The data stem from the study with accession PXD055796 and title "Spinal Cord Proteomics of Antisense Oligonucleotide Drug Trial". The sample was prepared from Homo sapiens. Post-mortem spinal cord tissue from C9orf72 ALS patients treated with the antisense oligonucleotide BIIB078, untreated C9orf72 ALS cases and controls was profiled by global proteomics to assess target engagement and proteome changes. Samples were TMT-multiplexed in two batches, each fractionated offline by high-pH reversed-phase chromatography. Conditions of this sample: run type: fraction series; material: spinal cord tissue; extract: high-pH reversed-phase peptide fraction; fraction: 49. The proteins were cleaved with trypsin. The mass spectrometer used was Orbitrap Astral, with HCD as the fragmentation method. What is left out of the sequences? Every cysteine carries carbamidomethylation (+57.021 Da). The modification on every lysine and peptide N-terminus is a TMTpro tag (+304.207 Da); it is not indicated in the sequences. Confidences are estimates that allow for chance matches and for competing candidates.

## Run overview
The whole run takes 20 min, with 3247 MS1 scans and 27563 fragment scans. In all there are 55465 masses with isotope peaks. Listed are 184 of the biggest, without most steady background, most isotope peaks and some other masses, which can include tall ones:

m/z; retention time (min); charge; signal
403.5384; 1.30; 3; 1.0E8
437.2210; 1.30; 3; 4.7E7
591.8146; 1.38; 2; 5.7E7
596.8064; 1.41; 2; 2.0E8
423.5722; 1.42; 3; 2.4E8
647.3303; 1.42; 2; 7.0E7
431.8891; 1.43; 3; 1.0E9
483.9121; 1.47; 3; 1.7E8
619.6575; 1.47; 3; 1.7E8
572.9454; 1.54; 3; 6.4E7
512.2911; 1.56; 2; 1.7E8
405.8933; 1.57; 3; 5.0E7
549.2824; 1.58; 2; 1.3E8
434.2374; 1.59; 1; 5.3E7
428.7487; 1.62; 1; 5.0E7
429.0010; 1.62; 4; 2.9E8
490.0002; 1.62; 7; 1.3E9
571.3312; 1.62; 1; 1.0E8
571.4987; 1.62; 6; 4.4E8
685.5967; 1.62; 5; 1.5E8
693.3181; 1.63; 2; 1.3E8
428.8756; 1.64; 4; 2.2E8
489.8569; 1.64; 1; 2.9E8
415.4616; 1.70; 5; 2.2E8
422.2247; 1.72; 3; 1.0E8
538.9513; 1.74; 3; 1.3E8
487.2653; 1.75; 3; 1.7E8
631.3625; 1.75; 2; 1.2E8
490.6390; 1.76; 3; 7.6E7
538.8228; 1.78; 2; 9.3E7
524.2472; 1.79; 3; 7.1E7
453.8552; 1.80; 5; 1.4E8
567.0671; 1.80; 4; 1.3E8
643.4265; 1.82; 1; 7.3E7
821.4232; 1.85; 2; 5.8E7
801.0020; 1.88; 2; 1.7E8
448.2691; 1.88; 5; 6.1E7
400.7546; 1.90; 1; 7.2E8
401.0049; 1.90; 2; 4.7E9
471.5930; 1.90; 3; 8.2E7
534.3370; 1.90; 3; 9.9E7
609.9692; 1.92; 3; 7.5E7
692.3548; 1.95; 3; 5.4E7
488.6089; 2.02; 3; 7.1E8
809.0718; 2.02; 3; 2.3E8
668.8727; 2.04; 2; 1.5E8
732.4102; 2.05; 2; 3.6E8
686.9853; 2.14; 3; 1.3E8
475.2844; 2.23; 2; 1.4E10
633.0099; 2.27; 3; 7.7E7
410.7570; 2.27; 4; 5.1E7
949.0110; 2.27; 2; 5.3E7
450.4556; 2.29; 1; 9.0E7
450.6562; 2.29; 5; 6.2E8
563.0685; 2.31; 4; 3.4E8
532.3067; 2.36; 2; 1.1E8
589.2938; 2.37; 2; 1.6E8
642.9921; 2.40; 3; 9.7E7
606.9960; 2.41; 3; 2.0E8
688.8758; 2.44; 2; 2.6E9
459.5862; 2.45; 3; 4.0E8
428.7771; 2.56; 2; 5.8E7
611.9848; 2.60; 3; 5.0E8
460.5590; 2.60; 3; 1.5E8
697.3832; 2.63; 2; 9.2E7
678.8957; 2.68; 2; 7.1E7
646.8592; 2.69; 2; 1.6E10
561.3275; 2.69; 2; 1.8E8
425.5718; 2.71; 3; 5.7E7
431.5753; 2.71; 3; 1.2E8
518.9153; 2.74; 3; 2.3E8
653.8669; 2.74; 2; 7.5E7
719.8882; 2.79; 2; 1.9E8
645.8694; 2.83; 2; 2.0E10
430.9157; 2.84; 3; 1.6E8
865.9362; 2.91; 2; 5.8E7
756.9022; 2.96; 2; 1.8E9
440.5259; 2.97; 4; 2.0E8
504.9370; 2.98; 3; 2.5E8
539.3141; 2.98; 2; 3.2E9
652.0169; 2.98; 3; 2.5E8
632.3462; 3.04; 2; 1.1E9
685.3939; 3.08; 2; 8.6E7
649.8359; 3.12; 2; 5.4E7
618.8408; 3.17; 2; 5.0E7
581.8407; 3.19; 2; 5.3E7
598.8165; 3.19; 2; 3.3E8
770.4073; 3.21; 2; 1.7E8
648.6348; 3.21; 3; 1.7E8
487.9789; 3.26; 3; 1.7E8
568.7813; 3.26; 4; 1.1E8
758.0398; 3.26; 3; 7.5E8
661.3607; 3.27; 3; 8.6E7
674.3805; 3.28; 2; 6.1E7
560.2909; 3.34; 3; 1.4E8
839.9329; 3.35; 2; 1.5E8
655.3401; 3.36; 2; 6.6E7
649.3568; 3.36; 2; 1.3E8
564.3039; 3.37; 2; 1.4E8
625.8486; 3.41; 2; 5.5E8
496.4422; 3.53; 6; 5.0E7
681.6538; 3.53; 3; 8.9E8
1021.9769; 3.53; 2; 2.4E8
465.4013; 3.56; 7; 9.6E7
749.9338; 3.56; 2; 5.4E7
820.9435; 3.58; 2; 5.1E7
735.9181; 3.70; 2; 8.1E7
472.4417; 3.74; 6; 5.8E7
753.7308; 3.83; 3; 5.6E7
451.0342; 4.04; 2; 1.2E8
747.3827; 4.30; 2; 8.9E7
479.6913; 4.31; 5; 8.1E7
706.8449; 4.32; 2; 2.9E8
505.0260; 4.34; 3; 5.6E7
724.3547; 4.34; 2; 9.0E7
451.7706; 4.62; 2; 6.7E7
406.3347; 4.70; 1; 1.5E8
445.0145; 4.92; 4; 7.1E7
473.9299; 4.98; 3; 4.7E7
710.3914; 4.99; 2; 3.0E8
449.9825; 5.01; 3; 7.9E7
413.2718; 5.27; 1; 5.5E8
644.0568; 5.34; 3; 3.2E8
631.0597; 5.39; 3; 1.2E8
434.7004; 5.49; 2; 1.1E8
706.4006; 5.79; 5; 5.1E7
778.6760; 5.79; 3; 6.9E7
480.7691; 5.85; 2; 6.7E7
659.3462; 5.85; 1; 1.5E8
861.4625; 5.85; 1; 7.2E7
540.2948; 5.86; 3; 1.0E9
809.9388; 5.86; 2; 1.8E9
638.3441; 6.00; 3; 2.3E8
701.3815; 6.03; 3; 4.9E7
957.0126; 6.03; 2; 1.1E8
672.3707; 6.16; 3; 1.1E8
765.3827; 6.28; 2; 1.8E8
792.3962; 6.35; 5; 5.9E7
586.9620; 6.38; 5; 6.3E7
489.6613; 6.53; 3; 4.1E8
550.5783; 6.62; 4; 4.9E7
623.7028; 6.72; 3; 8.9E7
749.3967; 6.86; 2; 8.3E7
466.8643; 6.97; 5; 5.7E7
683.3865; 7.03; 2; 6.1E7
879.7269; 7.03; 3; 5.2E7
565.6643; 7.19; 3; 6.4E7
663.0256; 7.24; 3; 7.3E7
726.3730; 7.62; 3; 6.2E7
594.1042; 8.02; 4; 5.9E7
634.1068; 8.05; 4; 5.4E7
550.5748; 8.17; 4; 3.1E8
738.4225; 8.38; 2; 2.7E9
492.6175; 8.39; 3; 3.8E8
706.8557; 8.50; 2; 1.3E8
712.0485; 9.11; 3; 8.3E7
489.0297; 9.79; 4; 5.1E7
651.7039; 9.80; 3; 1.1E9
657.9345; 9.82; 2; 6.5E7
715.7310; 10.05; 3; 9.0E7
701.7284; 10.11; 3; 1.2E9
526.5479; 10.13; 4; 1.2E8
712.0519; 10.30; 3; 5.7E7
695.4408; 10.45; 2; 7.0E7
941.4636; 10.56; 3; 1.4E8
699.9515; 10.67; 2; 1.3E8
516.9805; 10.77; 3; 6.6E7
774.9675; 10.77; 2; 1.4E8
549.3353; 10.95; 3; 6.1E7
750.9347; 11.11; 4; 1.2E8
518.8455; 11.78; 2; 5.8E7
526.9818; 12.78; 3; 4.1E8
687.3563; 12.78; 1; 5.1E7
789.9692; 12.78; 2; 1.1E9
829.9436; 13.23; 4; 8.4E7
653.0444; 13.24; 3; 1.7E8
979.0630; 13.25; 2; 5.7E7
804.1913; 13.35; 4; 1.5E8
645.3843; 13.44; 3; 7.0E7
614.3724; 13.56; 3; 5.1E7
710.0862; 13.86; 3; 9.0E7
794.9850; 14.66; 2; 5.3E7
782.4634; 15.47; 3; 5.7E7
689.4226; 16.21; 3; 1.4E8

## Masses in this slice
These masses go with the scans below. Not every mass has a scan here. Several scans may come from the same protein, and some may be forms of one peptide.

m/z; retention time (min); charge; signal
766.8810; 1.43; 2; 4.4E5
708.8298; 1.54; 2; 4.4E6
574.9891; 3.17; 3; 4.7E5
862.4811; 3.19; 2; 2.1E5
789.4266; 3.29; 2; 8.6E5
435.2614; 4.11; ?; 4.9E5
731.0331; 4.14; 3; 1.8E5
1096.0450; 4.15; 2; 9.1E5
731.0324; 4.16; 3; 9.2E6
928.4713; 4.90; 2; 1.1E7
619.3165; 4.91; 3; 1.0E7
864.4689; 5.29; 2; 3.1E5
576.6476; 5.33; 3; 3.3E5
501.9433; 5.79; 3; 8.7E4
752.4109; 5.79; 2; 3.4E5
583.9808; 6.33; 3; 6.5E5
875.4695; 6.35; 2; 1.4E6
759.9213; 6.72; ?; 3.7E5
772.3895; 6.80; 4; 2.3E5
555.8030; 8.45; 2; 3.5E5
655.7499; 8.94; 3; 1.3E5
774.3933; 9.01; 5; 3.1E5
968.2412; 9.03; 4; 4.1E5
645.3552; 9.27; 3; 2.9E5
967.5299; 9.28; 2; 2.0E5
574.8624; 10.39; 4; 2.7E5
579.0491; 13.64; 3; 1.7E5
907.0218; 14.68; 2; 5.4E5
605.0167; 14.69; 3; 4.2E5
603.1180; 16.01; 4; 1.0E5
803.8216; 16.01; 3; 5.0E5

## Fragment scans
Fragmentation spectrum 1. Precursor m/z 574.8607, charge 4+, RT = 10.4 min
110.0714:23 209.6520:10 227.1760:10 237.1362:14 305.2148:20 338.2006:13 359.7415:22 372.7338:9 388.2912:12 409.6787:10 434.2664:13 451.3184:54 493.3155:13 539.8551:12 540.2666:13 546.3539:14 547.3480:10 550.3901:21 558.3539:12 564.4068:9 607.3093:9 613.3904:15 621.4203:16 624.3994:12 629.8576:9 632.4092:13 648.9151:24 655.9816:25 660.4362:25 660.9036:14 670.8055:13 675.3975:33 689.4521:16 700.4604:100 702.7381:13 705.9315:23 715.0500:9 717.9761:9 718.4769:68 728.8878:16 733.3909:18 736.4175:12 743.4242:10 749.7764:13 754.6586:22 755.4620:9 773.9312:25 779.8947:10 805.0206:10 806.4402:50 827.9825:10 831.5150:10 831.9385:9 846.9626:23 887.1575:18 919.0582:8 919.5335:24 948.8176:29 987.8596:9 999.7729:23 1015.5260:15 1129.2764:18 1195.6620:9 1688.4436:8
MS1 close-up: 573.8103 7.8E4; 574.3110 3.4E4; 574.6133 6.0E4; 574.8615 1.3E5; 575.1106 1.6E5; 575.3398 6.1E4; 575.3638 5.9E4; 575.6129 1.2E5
Peptide matches: {"QLEMILNKPGLK": "99%"}
From: Aldo-keto reductase family 1 member C1 (AKR1C1, Q04828) (or a close relative)
Fragment annotation:
305.21: tag ion
359.74: y4 2+
451.32: y1
546.35: b2
564.41: y2
621.42: y3
624.40: y6-NH3 2+
660.44: LNK internal
675.40: b3
689.45: y7 2+
700.46: y4-H2O
718.48: y4
806.44: b4
919.53: b5

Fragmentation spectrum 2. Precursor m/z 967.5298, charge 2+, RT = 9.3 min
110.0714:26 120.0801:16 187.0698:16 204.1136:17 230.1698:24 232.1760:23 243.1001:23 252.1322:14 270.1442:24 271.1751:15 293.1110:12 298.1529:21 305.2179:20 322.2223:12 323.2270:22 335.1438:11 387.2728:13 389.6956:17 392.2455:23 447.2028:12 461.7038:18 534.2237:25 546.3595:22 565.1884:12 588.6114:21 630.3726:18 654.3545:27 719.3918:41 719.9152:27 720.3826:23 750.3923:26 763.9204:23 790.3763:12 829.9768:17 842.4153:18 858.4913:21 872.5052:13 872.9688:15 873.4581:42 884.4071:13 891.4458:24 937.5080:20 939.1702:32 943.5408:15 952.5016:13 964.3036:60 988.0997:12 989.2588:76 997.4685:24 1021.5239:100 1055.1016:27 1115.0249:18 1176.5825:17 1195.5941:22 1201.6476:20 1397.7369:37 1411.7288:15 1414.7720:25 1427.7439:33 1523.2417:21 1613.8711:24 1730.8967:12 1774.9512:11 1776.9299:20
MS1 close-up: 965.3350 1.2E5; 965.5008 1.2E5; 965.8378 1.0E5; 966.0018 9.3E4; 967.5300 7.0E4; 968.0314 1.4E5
Peptide matches: {"SEQEITALEQNVIR": "60%"}
From: Isoform 4 of Leucine-rich repeat flightless-interacting protein 1 (LRRFIP1, Q32MZ4-4), if the peptide is right
Fragment annotation:
271.18: y2-NH3
387.27: y3
392.25: b1
873.46: b5-H2O

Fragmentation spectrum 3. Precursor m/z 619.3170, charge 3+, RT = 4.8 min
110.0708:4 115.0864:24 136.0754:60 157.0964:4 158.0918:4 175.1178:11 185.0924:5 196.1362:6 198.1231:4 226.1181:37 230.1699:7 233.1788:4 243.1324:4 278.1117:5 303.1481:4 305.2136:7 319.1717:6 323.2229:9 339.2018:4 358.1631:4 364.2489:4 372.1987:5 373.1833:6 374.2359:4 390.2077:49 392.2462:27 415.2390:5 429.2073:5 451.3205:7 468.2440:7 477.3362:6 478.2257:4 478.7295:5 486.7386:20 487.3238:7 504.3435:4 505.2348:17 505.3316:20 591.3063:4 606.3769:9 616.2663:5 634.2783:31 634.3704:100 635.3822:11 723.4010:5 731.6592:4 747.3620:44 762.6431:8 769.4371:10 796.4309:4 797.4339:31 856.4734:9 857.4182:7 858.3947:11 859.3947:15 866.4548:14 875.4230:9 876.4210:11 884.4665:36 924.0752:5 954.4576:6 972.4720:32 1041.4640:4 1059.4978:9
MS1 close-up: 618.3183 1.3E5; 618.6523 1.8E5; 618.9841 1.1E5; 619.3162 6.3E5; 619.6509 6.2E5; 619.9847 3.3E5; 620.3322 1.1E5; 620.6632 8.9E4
Peptide matches: {"SIEYSPQLEDAGSR": "99%"}
From: Basement membrane-specific heparan sulfate proteoglycan core protein (HSPG2, P98160)
Fragment annotation:
136.08: imm Y
157.10: SP-CO internal
158.09: y1-NH3
175.12: y1
185.09: SP internal
198.12: PQ-CO internal
226.12: PQ internal
243.13: IE internal
305.21: tag ion
319.17: y3
339.20: PQL internal
358.16: LED internal
364.25: a1
372.20: y4-H2O
373.18: y4-NH3
390.21: y4
392.25: b1
429.21: y8-H2O 2+
468.24: PQLE internal
477.34: a2
478.23: y9-NH3 2+
486.74: y9 2+
487.32: b2-H2O
505.23: y5
505.33: b2
606.38: a3
616.27: y6-H2O
634.28: y6
634.37: b3
747.36: y7
769.44: a4
797.43: b4
856.47: a5
857.42: y8-H2O
858.39: y8-NH3
866.45: b5-H2O
875.42: y8
884.47: b5
954.46: y9-H2O
972.47: y9
1059.50: y10

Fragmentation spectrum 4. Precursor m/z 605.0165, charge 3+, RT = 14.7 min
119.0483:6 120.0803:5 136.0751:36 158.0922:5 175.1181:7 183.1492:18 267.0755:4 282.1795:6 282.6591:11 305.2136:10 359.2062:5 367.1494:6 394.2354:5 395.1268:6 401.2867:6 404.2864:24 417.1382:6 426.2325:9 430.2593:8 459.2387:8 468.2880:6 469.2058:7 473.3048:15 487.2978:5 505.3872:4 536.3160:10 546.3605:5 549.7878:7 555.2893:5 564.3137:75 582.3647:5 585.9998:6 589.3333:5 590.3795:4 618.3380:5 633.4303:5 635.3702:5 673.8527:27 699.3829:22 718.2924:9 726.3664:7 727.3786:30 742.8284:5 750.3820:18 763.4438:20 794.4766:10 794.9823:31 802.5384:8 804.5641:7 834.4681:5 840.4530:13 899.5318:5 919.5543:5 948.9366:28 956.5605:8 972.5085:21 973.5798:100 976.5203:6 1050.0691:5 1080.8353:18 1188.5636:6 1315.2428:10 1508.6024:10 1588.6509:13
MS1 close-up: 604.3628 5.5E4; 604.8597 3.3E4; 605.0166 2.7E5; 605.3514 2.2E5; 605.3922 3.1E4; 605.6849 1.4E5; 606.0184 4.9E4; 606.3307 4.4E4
Peptide matches: {"VCYLPLNTFLLR": "99%"}
From: FERM, ARHGEF and pleckstrin domain-containing protein 1 (FARP1, Q9Y4F1)
Fragment annotation:
120.08: imm F
136.08: imm Y
158.09: y1-NH3
175.12: y1
305.21: tag ion
401.29: y3
404.29: b1
426.23: PLNT internal
430.26: y7-NH3 2+
487.30: y8 2+
536.32: a2
564.31: b2
699.38: a3
727.38: b3
763.44: y6
840.45: b4
956.56: y8-NH3
973.58: y8

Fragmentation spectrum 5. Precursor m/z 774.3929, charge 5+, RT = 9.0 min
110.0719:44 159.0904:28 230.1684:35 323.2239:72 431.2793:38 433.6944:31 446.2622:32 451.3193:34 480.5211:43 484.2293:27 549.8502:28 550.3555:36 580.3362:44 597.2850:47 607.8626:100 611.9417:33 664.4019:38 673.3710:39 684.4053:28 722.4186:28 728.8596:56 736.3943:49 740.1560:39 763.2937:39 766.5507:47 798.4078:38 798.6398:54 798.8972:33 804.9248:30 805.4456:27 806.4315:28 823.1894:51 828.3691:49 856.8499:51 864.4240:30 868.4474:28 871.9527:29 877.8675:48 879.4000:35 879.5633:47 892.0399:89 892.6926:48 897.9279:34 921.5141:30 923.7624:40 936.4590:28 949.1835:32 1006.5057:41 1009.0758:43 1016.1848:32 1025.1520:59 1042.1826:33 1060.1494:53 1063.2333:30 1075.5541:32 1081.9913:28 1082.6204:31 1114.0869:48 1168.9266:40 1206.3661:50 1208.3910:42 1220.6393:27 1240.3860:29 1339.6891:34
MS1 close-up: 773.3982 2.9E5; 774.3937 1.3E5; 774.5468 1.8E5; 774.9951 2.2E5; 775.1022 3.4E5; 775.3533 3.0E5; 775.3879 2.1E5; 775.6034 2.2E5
Peptide matches: {"GAESAESADAAIMNNDPNFTETIDESKK": "60%"}
From: Contactin-associated protein-like 2 (CNTNAP2, Q9UHC6), if the peptide is right
Fragment annotation:
451.32: y1
550.36: y4 2+
607.86: y5 2+
664.40: y6 2+
936.46: b7
1009.08: y12 2+

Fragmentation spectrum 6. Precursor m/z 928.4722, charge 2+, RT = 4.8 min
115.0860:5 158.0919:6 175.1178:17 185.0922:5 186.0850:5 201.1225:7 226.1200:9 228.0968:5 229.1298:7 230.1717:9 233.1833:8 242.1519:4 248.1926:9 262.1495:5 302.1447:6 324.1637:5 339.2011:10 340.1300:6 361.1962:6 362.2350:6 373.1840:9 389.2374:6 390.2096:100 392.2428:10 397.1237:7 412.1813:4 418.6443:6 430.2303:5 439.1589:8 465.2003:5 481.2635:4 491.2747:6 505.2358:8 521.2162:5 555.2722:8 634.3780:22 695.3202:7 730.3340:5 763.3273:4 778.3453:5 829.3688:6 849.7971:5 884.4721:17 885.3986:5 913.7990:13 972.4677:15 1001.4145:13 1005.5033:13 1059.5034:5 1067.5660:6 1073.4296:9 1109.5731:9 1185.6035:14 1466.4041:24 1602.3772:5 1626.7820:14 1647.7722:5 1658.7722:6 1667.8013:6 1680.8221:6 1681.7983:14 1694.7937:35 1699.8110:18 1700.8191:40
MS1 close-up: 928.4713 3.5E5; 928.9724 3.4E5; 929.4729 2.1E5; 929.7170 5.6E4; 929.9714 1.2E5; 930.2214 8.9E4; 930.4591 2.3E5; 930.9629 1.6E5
The same neutral mass as scan 3, in a different charge state and at about the same time. Shared peaks include scan 3's b1, b3, b5, y1, y4, y5, y9 and y10.
Peptide matches: {"SIEYSPQLEDAGSR": "99%"}
From: Basement membrane-specific heparan sulfate proteoglycan core protein (HSPG2, P98160)
Fragment annotation:
158.09: y1-NH3
175.12: y1
262.15: y2
302.14: y3-NH3
339.20: PQL internal
373.18: y4-NH3
390.21: y4
392.24: b1
505.24: y5
634.38: b3
730.33: y7-NH3
884.47: b5
972.47: y9
1059.50: y10
1109.57: b7
1681.80: b13

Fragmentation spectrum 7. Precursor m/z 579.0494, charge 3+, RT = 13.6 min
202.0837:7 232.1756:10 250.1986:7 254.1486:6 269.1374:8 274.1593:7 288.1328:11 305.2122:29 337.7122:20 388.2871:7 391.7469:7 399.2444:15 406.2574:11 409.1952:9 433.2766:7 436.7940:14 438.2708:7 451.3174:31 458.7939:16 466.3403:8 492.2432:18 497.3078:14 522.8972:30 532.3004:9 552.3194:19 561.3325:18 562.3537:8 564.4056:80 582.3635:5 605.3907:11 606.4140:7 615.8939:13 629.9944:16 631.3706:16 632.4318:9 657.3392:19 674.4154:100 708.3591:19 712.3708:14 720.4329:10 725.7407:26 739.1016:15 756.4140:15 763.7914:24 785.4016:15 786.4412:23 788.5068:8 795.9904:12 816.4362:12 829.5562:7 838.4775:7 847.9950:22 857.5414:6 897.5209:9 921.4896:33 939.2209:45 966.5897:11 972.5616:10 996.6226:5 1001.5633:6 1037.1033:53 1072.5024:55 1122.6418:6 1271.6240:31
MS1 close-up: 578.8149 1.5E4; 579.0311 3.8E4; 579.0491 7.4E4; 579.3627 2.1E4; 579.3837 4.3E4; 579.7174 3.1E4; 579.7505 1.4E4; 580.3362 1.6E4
Peptide matches: {"QGAIIIASLIK": "98%"}
From: D-ribitol-5-phosphate cytidylyltransferase (CRPPA, A4D126)
Fragment annotation:
305.21: tag ion
433.28: b1
451.32: y1
561.33: b3
564.41: y2
674.42: b4

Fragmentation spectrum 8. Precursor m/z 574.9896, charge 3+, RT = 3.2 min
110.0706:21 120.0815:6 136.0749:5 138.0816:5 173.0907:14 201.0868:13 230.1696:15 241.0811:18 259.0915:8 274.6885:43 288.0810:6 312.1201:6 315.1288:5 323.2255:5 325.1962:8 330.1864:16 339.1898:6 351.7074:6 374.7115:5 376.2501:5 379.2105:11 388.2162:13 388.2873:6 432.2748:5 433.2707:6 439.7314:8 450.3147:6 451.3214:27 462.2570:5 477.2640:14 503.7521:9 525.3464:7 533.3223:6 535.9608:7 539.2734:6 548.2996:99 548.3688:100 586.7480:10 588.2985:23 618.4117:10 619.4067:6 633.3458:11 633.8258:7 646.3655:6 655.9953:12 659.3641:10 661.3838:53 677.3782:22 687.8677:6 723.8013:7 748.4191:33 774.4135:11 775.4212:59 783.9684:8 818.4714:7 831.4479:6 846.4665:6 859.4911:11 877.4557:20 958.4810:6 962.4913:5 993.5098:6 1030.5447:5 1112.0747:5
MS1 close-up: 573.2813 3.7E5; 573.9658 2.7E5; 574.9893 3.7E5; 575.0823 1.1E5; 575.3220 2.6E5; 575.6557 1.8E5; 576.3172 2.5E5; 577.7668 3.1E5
Peptide matches: {"GADINAEEAPK": "99%"}
From: Calcium/calmodulin-dependent protein kinase type IV (CAMK4, Q16566)
Fragment annotation:
173.09: AE-CO internal
201.09: AE internal
241.08: EE-H2O internal
259.09: EE internal
274.69: y2 2+
315.13: NAE internal
433.27: b2
451.32: y1
548.30: b3
548.37: y2
619.41: y3
661.38: b4
775.42: b5
846.47: b6
859.49: y5-H2O
958.48: b7-NH3

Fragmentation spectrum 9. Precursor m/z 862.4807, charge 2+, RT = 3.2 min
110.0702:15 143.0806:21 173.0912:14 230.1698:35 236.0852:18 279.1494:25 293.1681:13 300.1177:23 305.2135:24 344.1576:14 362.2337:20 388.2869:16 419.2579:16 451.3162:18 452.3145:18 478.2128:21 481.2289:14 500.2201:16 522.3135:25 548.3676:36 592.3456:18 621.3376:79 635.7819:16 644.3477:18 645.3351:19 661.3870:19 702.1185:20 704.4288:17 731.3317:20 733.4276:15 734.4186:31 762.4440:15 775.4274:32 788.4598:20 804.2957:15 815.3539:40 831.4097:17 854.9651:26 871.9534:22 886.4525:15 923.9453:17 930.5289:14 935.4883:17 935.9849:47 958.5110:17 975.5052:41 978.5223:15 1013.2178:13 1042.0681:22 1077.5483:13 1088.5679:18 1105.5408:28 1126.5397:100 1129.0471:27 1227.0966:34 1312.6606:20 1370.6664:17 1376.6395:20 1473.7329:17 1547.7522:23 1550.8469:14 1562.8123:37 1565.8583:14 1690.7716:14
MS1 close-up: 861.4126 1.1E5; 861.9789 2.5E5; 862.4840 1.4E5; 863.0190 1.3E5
Peptide matches: {"GADINAEEAPK selected as M+1": "75%"}
From: Calcium/calmodulin-dependent protein kinase type IV (CAMK4, Q16566), if the peptide is right
Fragment annotation:
305.21: tag ion
362.23: b1
451.32: y1
548.37: y2
661.39: b4
775.43: b5
930.53: y6-H2O
975.51: b7

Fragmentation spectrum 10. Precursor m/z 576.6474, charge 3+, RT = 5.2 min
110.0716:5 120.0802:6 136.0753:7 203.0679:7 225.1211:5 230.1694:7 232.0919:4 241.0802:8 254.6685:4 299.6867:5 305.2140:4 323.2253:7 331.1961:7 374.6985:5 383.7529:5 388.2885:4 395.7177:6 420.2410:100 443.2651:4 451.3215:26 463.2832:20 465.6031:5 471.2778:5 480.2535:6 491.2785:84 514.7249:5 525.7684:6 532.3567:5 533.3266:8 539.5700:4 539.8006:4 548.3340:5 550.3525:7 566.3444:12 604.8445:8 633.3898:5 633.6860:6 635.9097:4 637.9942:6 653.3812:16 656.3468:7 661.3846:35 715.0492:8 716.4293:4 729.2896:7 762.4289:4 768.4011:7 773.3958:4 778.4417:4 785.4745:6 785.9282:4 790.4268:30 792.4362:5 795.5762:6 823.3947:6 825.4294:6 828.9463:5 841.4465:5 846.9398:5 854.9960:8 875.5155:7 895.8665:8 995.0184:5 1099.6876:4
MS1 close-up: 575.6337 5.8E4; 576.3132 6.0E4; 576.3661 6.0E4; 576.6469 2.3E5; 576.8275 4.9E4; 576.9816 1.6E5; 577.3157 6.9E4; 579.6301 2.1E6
Peptide matches: {"DLQELGDSDK": "99%"}
From: Neural cell adhesion molecule L1 (L1CAM, P32004)
Fragment annotation:
203.07: DS internal
305.21: tag ion
420.24: b1
451.32: y1
525.77: y7-NH3 2+
533.33: b2
548.33: y2-H2O
566.34: y2
633.39: a3
653.38: y3
661.38: b3
762.43: a4
768.40: y4
773.40: b4-NH3
790.43: b4
825.43: y5

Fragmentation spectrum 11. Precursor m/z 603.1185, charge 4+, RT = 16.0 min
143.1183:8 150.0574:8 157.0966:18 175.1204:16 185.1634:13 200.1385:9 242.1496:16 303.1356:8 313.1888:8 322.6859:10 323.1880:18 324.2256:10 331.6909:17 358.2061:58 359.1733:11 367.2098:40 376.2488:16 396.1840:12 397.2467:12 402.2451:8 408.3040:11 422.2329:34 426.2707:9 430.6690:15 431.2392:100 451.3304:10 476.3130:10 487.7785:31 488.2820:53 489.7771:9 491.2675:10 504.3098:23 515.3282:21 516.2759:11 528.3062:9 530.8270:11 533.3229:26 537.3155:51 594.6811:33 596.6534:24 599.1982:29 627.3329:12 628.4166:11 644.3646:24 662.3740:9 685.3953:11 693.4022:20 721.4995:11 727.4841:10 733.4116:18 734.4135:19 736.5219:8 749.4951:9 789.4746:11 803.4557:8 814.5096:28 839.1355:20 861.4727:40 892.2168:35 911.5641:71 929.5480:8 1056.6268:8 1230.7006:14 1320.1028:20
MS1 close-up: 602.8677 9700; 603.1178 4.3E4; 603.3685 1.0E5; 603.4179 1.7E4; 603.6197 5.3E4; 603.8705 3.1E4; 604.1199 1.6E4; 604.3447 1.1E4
Peptide matches: {"AQASAQLVIQALPSVLINIR": "99%"}
From: Basement membrane-specific heparan sulfate proteoglycan core protein (HSPG2, P98160)
Fragment annotation:
175.12: y1
313.19: AQL internal
376.25: b1
397.25: LPSV internal
402.25: y3
426.27: IQAL internal
476.31: a2
504.31: b2
515.33: y4
628.42: y5
644.36: b4-H2O
662.37: b4
727.48: y6
733.41: b5
814.51: y7
861.47: b6
911.56: y8

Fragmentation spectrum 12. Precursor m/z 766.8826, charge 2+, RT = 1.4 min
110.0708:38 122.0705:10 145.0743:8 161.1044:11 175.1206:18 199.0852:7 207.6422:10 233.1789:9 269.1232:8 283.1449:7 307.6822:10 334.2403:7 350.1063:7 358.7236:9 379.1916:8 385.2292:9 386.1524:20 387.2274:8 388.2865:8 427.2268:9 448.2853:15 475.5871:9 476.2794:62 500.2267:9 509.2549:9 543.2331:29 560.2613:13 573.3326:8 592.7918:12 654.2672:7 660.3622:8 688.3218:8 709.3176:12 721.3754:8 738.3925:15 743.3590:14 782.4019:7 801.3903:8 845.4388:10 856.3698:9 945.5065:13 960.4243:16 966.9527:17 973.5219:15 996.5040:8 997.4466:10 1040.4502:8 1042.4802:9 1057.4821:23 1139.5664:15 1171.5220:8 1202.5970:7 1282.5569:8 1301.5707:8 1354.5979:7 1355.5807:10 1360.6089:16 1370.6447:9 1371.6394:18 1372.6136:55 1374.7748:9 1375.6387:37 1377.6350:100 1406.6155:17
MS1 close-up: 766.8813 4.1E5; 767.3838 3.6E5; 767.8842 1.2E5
Peptide matches: {"GNPSQGQPCQR": "99%"}
From: Basement membrane-specific heparan sulfate proteoglycan core protein (HSPG2, P98160)
Fragment annotation:
175.12: y1
334.24: a1
448.29: a2
476.28: b2
543.23: y4-NH3
560.26: y4
573.33: b3
660.36: b4
688.32: y5
845.44: b6
856.37: y7-NH3
960.42: y8
1040.45: y9-NH3
1057.48: y9
1171.52: y10

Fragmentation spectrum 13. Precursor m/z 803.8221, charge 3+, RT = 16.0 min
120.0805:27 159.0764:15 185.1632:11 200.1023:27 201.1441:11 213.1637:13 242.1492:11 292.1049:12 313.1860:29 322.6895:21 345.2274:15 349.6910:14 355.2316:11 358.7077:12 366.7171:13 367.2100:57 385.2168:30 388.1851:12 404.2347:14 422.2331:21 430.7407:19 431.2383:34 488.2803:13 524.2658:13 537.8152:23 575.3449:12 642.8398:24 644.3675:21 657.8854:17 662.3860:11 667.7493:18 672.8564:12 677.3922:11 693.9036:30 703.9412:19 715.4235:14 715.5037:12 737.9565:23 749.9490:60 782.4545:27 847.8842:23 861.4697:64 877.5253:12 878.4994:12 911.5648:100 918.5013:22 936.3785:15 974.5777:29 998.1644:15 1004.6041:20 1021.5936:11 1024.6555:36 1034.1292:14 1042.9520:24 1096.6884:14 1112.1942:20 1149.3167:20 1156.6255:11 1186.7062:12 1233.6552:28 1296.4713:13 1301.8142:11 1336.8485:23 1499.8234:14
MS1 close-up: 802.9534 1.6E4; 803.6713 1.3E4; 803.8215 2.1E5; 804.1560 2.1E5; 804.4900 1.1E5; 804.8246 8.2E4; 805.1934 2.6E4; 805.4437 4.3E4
Same neutral mass as scan 11, at another charge and at about the same time. Shared peaks include that scan's b4, b6 and y8.
Peptide matches: {"AQASAQLVIQALPSVLINIR": "90%"}
From: Basement membrane-specific heparan sulfate proteoglycan core protein (HSPG2, P98160)
Fragment annotation:
313.19: AQL internal
385.22: y3-NH3
575.34: b3
644.37: b4-H2O
662.39: b4
861.47: b6
911.56: y8
974.58: b7
1024.66: y9
1186.71: b9
1336.85: y12

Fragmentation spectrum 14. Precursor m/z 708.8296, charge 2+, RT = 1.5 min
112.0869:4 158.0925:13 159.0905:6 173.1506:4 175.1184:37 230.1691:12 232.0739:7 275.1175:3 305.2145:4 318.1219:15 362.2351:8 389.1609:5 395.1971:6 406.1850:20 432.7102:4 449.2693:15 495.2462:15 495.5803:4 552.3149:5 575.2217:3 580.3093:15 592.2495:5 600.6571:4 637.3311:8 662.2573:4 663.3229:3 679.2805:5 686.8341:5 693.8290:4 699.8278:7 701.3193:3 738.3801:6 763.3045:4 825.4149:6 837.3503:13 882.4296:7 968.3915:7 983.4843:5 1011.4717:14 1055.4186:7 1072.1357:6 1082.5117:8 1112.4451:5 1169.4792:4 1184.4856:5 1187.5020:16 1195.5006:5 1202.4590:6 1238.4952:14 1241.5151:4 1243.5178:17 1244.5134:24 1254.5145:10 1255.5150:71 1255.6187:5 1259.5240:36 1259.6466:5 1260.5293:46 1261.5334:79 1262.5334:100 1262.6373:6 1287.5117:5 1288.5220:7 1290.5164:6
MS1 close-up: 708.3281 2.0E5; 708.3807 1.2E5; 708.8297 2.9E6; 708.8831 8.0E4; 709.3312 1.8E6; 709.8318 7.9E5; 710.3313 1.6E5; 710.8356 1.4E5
Peptide matches: {"GSMGTSGEACR": "99%"}
From: Basement membrane-specific heparan sulfate proteoglycan core protein (HSPG2, P98160)
Fragment annotation:
112.09: imm R-NH3
158.09: y1-NH3
175.12: y1
305.21: tag ion
318.12: y2-NH3
362.24: b1
389.16: y3-NH3
406.19: y3
449.27: b2
552.31: a3
575.22: y5-NH3
580.31: b3
592.25: y5
637.33: b4
662.26: y6-NH3
679.28: y6
699.83: prec-H2O 2+
738.38: b5
763.30: y7-NH3
825.41: b6
837.35: y8
882.43: b7
968.39: y9
1011.47: b8
1055.42: y10
1082.51: b9

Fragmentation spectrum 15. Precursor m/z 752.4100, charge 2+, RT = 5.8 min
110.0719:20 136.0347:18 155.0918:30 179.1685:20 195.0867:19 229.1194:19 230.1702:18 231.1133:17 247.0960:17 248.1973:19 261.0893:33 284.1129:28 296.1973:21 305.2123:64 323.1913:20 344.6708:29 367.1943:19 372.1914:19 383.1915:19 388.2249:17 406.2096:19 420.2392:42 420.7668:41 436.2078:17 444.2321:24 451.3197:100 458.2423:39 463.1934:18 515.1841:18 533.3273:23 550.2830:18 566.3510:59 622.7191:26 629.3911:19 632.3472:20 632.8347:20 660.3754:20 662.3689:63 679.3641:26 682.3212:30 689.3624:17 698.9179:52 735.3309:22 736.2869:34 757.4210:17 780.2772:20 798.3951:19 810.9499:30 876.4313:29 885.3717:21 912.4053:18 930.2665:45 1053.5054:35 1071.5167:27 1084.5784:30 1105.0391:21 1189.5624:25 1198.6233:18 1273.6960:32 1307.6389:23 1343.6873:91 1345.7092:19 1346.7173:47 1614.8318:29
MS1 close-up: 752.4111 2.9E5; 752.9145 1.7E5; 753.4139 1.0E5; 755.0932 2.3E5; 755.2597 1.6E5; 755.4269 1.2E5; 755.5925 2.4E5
Peptide matches: {"DIEFEDK": "98%"}
From: Neural cell adhesion molecule L1 (L1CAM, P32004)
Fragment annotation:
305.21: tag ion
420.24: b1
451.32: y1
533.33: b2
566.35: y2
662.37: b3
1053.51: b6
1084.58: y6

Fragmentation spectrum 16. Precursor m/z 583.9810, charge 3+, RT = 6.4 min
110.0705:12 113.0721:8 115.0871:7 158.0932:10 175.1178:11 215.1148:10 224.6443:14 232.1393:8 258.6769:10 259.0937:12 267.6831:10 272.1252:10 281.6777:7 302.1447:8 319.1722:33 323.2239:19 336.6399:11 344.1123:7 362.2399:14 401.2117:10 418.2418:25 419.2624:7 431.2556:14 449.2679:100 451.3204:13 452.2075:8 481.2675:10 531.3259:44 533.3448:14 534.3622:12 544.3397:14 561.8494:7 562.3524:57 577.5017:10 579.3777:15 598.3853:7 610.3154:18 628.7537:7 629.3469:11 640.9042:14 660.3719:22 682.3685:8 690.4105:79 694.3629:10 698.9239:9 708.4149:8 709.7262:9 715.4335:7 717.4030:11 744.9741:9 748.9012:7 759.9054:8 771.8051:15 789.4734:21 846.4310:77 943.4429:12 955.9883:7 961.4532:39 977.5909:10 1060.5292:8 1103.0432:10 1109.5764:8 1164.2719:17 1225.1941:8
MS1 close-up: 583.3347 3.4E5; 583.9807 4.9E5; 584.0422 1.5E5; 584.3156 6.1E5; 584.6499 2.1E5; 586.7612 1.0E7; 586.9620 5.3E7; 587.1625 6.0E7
Peptide matches: {"GSIQVDGEELVSGR": "99%"}
From: Basement membrane-specific heparan sulfate proteoglycan core protein (HSPG2, P98160)
Fragment annotation:
158.09: y1-NH3
175.12: y1
215.11: y2-NH3
232.14: y2
259.09: EE internal
272.13: VDG internal
302.14: y3-NH3
319.17: y3
362.24: b1
401.21: y4-NH3
418.24: y4
431.26: b2-H2O
449.27: b2
531.33: y5
534.36: a3
544.34: b3-H2O
562.35: b3
660.37: y6
690.41: b4
789.47: b5
846.43: y8
943.44: y9-H2O
961.45: y9
1060.53: y10

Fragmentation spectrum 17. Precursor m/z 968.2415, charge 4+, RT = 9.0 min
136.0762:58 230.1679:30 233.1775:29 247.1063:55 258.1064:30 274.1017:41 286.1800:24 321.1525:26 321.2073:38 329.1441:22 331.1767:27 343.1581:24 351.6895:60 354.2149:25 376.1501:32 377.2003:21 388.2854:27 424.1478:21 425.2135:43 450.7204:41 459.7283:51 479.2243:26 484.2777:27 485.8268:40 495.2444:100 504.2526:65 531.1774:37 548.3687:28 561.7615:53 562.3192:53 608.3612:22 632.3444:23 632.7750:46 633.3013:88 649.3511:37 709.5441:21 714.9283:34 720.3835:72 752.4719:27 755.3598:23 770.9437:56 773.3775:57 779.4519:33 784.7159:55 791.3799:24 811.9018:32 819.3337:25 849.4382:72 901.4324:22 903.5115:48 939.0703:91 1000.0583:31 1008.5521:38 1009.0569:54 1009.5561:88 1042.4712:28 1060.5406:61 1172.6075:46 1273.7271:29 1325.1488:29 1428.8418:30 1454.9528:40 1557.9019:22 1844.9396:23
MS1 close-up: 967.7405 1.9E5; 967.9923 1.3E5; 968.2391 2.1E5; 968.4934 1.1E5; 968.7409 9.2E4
Peptide matches: {"GAESAESADAAIMNNDPNFTETIDESKK selected as M+2": "90%"}
From: Contactin-associated protein-like 2 (CNTNAP2, Q9UHC6)
Fragment annotation:
258.11: ADA internal
274.10: SAD internal
329.14: ADAA internal
485.83: y3 2+
562.32: b3
649.35: b4
714.93: y7 2+
720.38: b5
770.94: y8-NH3 2+
779.45: y8 2+
849.44: b6
903.51: y10 2+
1000.06: y12-H2O 2+
1009.06: y12 2+
1009.56: y12 2+ M+1
1428.84: y7
1557.90: y8

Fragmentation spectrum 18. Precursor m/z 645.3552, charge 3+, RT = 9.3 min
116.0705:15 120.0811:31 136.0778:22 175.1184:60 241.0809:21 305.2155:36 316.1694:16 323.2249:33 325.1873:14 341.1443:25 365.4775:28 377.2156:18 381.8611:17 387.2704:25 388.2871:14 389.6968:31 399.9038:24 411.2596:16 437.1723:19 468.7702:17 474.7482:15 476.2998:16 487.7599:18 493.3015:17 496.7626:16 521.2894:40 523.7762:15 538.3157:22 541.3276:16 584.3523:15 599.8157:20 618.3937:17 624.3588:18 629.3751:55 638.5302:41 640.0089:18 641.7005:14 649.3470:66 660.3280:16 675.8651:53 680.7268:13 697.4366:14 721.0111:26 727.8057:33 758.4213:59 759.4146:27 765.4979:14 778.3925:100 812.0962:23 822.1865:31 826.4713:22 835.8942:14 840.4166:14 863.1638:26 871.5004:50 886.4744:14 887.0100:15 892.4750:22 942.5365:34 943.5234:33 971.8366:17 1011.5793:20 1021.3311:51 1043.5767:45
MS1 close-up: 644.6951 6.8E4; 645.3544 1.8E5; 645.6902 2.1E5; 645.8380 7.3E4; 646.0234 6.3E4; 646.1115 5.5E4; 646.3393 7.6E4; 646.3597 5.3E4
Peptide matches: {"SEQEITALEQNVIR": "99%"}
From: Isoform 4 of Leucine-rich repeat flightless-interacting protein 1 (LRRFIP1, Q32MZ4-4)
Fragment annotation:
175.12: y1
305.22: tag ion
387.27: y3
493.30: a2
521.29: b2
629.38: y5
649.35: b3
758.42: y6
778.39: b4
871.50: y7
942.54: y8
1043.58: y9

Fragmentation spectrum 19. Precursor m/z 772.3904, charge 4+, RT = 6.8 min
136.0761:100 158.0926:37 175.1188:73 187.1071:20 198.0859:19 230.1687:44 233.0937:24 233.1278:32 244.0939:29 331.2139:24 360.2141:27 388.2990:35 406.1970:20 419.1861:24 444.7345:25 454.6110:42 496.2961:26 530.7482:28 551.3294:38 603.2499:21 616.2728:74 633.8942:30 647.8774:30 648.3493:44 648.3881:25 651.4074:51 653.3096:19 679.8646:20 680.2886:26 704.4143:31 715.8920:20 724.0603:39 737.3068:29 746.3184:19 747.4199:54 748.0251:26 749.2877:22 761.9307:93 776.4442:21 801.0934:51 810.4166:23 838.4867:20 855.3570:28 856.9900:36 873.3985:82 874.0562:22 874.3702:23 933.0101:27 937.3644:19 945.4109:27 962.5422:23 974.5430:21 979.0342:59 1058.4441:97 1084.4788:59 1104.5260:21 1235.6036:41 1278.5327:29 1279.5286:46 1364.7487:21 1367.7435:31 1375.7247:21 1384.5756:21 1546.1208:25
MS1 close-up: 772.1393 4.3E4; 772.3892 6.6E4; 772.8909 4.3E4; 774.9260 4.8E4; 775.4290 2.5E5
Peptide matches: {"VEDVDKLDQ[+0.9840]RGYNAQEYYDR selected as M+1": "85%"}
From: Glycogen phosphorylase, muscle form (PYGM, P11217)
Fragment annotation:
136.08: imm Y
158.09: y1-NH3
175.12: y1
616.27: y4
647.88: b6 2+
648.35: b3
704.41: b7 2+
747.42: b4
761.93: b8 2+
776.44: DKLD internal
855.36: y6-H2O
933.01: b11 2+
1058.44: y8
1278.53: y10
1279.53: y10 M+1

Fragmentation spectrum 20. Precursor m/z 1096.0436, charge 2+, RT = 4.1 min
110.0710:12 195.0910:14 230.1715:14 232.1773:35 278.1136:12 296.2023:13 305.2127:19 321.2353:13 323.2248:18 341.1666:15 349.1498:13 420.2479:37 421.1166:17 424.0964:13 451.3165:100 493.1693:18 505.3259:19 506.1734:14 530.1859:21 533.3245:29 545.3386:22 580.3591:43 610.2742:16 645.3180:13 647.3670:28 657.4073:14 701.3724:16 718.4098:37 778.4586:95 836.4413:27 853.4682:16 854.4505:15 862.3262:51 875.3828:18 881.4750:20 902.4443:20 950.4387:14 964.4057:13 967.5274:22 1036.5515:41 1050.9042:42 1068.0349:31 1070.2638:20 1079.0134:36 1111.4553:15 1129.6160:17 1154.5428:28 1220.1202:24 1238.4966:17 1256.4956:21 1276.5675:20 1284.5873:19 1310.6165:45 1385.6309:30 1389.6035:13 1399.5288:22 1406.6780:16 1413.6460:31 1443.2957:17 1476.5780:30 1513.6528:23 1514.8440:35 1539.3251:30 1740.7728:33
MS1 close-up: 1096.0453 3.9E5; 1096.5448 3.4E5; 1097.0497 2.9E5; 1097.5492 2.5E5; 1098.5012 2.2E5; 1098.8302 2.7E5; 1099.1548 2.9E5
Peptide matches: {"DINAYNCEEPTEK": "99%"}
From: Peroxiredoxin-6 (PRDX6, P30041)
Fragment annotation:
305.21: tag ion
349.15: NAY internal
420.25: b1
451.32: y1
505.33: a2
533.32: b2
580.36: y2
647.37: b3
701.37: b4-NH3
718.41: b4
778.46: y4
881.48: b5
1036.55: y6
1284.59: b8
1310.62: y8
1385.63: a9
1413.65: b9
1740.77: b12

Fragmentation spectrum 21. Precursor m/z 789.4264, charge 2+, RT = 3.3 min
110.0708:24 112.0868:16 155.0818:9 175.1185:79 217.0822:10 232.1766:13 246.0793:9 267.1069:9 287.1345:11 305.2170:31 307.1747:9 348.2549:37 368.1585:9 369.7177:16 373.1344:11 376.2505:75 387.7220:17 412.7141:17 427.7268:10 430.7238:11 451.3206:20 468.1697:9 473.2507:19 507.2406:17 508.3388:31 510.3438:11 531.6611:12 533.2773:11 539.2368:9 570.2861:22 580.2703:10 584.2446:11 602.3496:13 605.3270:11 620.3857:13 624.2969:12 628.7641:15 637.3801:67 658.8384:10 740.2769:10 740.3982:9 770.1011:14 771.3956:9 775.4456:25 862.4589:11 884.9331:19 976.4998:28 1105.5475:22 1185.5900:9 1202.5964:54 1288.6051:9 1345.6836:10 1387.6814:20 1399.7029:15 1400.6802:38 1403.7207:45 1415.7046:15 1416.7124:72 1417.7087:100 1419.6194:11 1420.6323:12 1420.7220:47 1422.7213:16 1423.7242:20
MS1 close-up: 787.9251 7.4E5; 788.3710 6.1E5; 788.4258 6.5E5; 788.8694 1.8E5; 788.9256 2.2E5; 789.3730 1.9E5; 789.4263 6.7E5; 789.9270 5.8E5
Peptide matches: {"APENSGISTLER": "99%"}
From: FERM, ARHGEF and pleckstrin domain-containing protein 1 (FARP1, Q9Y4F1)
Fragment annotation:
112.09: imm R-NH3
175.12: y1
287.13: y2-NH3
348.25: a1
376.25: b1
602.35: b3
605.33: y5
862.46: y8
976.50: y9
1105.55: y10
1185.59: y11-NH3
1202.60: y11
1403.72: b11

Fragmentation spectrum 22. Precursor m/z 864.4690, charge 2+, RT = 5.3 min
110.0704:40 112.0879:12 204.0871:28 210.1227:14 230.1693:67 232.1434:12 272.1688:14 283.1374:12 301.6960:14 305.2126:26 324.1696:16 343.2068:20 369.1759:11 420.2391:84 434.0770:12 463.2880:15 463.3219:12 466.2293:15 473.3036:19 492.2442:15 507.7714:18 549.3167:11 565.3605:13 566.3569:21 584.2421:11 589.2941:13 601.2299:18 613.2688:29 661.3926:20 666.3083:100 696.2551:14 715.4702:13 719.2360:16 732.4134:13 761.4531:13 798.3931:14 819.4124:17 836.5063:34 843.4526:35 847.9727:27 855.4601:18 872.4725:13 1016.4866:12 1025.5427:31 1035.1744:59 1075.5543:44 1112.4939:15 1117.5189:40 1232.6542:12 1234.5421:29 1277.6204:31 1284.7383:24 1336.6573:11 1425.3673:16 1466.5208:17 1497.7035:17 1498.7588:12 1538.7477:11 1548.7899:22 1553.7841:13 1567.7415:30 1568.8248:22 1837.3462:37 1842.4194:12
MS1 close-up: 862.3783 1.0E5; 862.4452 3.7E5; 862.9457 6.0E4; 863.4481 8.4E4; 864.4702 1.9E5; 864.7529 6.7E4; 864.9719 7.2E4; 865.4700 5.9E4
The same neutral mass as scan 10, in a different charge state and at about the same time. Shared peaks include that scan's b1, b3 and y2.
Peptide matches: {"DLQELGDSDK": "98%"}
From: Neural cell adhesion molecule L1 (L1CAM, P32004)
Fragment annotation:
305.21: tag ion
420.24: b1
549.32: y2-NH3
566.36: y2
589.29: y8-H2O 2+
661.39: b3
855.46: prec-H2O 2+
1075.55: b7
1277.62: b9

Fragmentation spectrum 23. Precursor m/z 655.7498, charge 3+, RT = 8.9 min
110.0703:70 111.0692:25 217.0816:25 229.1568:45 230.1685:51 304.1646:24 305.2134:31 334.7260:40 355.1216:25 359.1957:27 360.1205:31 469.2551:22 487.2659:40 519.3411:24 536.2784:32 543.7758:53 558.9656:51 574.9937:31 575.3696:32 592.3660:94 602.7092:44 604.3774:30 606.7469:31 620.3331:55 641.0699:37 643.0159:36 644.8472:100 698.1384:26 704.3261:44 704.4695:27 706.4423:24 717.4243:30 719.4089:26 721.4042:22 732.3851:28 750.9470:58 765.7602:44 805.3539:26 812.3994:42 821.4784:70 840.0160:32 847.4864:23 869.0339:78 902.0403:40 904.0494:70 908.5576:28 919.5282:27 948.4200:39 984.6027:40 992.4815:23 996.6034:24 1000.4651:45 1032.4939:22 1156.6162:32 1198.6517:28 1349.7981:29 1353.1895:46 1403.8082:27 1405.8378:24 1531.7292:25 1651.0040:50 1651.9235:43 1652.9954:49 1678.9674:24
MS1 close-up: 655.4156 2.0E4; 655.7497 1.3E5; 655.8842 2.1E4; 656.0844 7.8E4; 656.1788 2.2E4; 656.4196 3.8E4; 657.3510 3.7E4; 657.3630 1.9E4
Peptide matches: {"VVISLQLTAEKR": "60%"}
From: Peroxiredoxin-6 (PRDX6, P30041), if the peptide is right
Fragment annotation:
305.21: tag ion
908.56: y5
1349.80: y9

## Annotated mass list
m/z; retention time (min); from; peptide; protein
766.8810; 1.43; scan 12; GNPSQGQPCQR; HSPG2
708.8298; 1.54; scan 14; GSMGTSGEACR; HSPG2
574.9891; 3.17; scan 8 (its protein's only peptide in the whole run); GADINAEEAPK; CAMK4 (rests on one peptide)
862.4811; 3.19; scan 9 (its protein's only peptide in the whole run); GADINAEEAPK selected as M+1 (uncertain); CAMK4, if the peptide is right (rests on one peptide)
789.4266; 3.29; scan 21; APENSGISTLER; FARP1
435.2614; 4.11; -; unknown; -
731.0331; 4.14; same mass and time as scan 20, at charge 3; DINAYNCEEPTEK; PRDX6
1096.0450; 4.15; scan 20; DINAYNCEEPTEK; PRDX6
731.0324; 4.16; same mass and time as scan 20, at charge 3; DINAYNCEEPTEK; PRDX6
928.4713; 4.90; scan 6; SIEYSPQLEDAGSR; HSPG2
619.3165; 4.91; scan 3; SIEYSPQLEDAGSR; HSPG2
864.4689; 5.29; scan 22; DLQELGDSDK; L1CAM
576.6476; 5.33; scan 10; DLQELGDSDK; L1CAM
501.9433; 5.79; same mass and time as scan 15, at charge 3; DIEFEDK; L1CAM
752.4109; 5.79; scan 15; DIEFEDK; L1CAM
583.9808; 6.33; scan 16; GSIQVDGEELVSGR; HSPG2
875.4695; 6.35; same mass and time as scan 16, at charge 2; GSIQVDGEELVSGR; HSPG2
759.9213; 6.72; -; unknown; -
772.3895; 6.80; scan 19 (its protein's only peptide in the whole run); VEDVDKLDQ[+0.9840]RGYNAQEYYDR selected as M+1; PYGM (rests on one peptide)
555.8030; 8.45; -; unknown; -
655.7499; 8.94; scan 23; VVISLQLTAEKR (uncertain); PRDX6, if the peptide is right
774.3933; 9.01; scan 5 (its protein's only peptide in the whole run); GAESAESADAAIMNNDPNFTETIDESKK (uncertain); CNTNAP2, if the peptide is right (rests on one peptide)
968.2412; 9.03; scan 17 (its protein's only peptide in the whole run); GAESAESADAAIMNNDPNFTETIDESKK selected as M+2; CNTNAP2 (rests on one peptide)
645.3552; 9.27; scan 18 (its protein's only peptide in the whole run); SEQEITALEQNVIR; LRRFIP1 (rests on one peptide)
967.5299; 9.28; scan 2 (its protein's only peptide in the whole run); SEQEITALEQNVIR (uncertain); LRRFIP1, if the peptide is right (rests on one peptide)
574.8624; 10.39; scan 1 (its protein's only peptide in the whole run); QLEMILNKPGLK; AKR1C1 (or a close relative) (rests on one peptide)
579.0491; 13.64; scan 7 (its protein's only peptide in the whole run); QGAIIIASLIK; CRPPA (rests on one peptide)
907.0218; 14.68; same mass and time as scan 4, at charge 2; VCYLPLNTFLLR; FARP1
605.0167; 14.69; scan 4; VCYLPLNTFLLR; FARP1
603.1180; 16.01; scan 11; AQASAQLVIQALPSVLINIR; HSPG2
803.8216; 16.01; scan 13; AQASAQLVIQALPSVLINIR; HSPG2

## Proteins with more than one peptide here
- Scans 3, 6, 11, 12, 13, 14 and 16: 5 peptides of Basement membrane-specific heparan sulfate proteoglycan core protein (HSPG2, P98160). These scans cover residues 93-106, 883-893, 1255-1265, 3475-3494 and 4305-4318 of its 4391 residues.
- Scans 4 and 21: 2 peptides of FERM, ARHGEF and pleckstrin domain-containing protein 1 (FARP1, Q9Y4F1). These scans cover residues 16-27 and 673-684 of its 1045 residues.
- Scans 10, 15 and 22: 2 peptides of Neural cell adhesion molecule L1 (L1CAM, P32004). These scans cover residues 559-568 and 649-655 of its 1257 residues.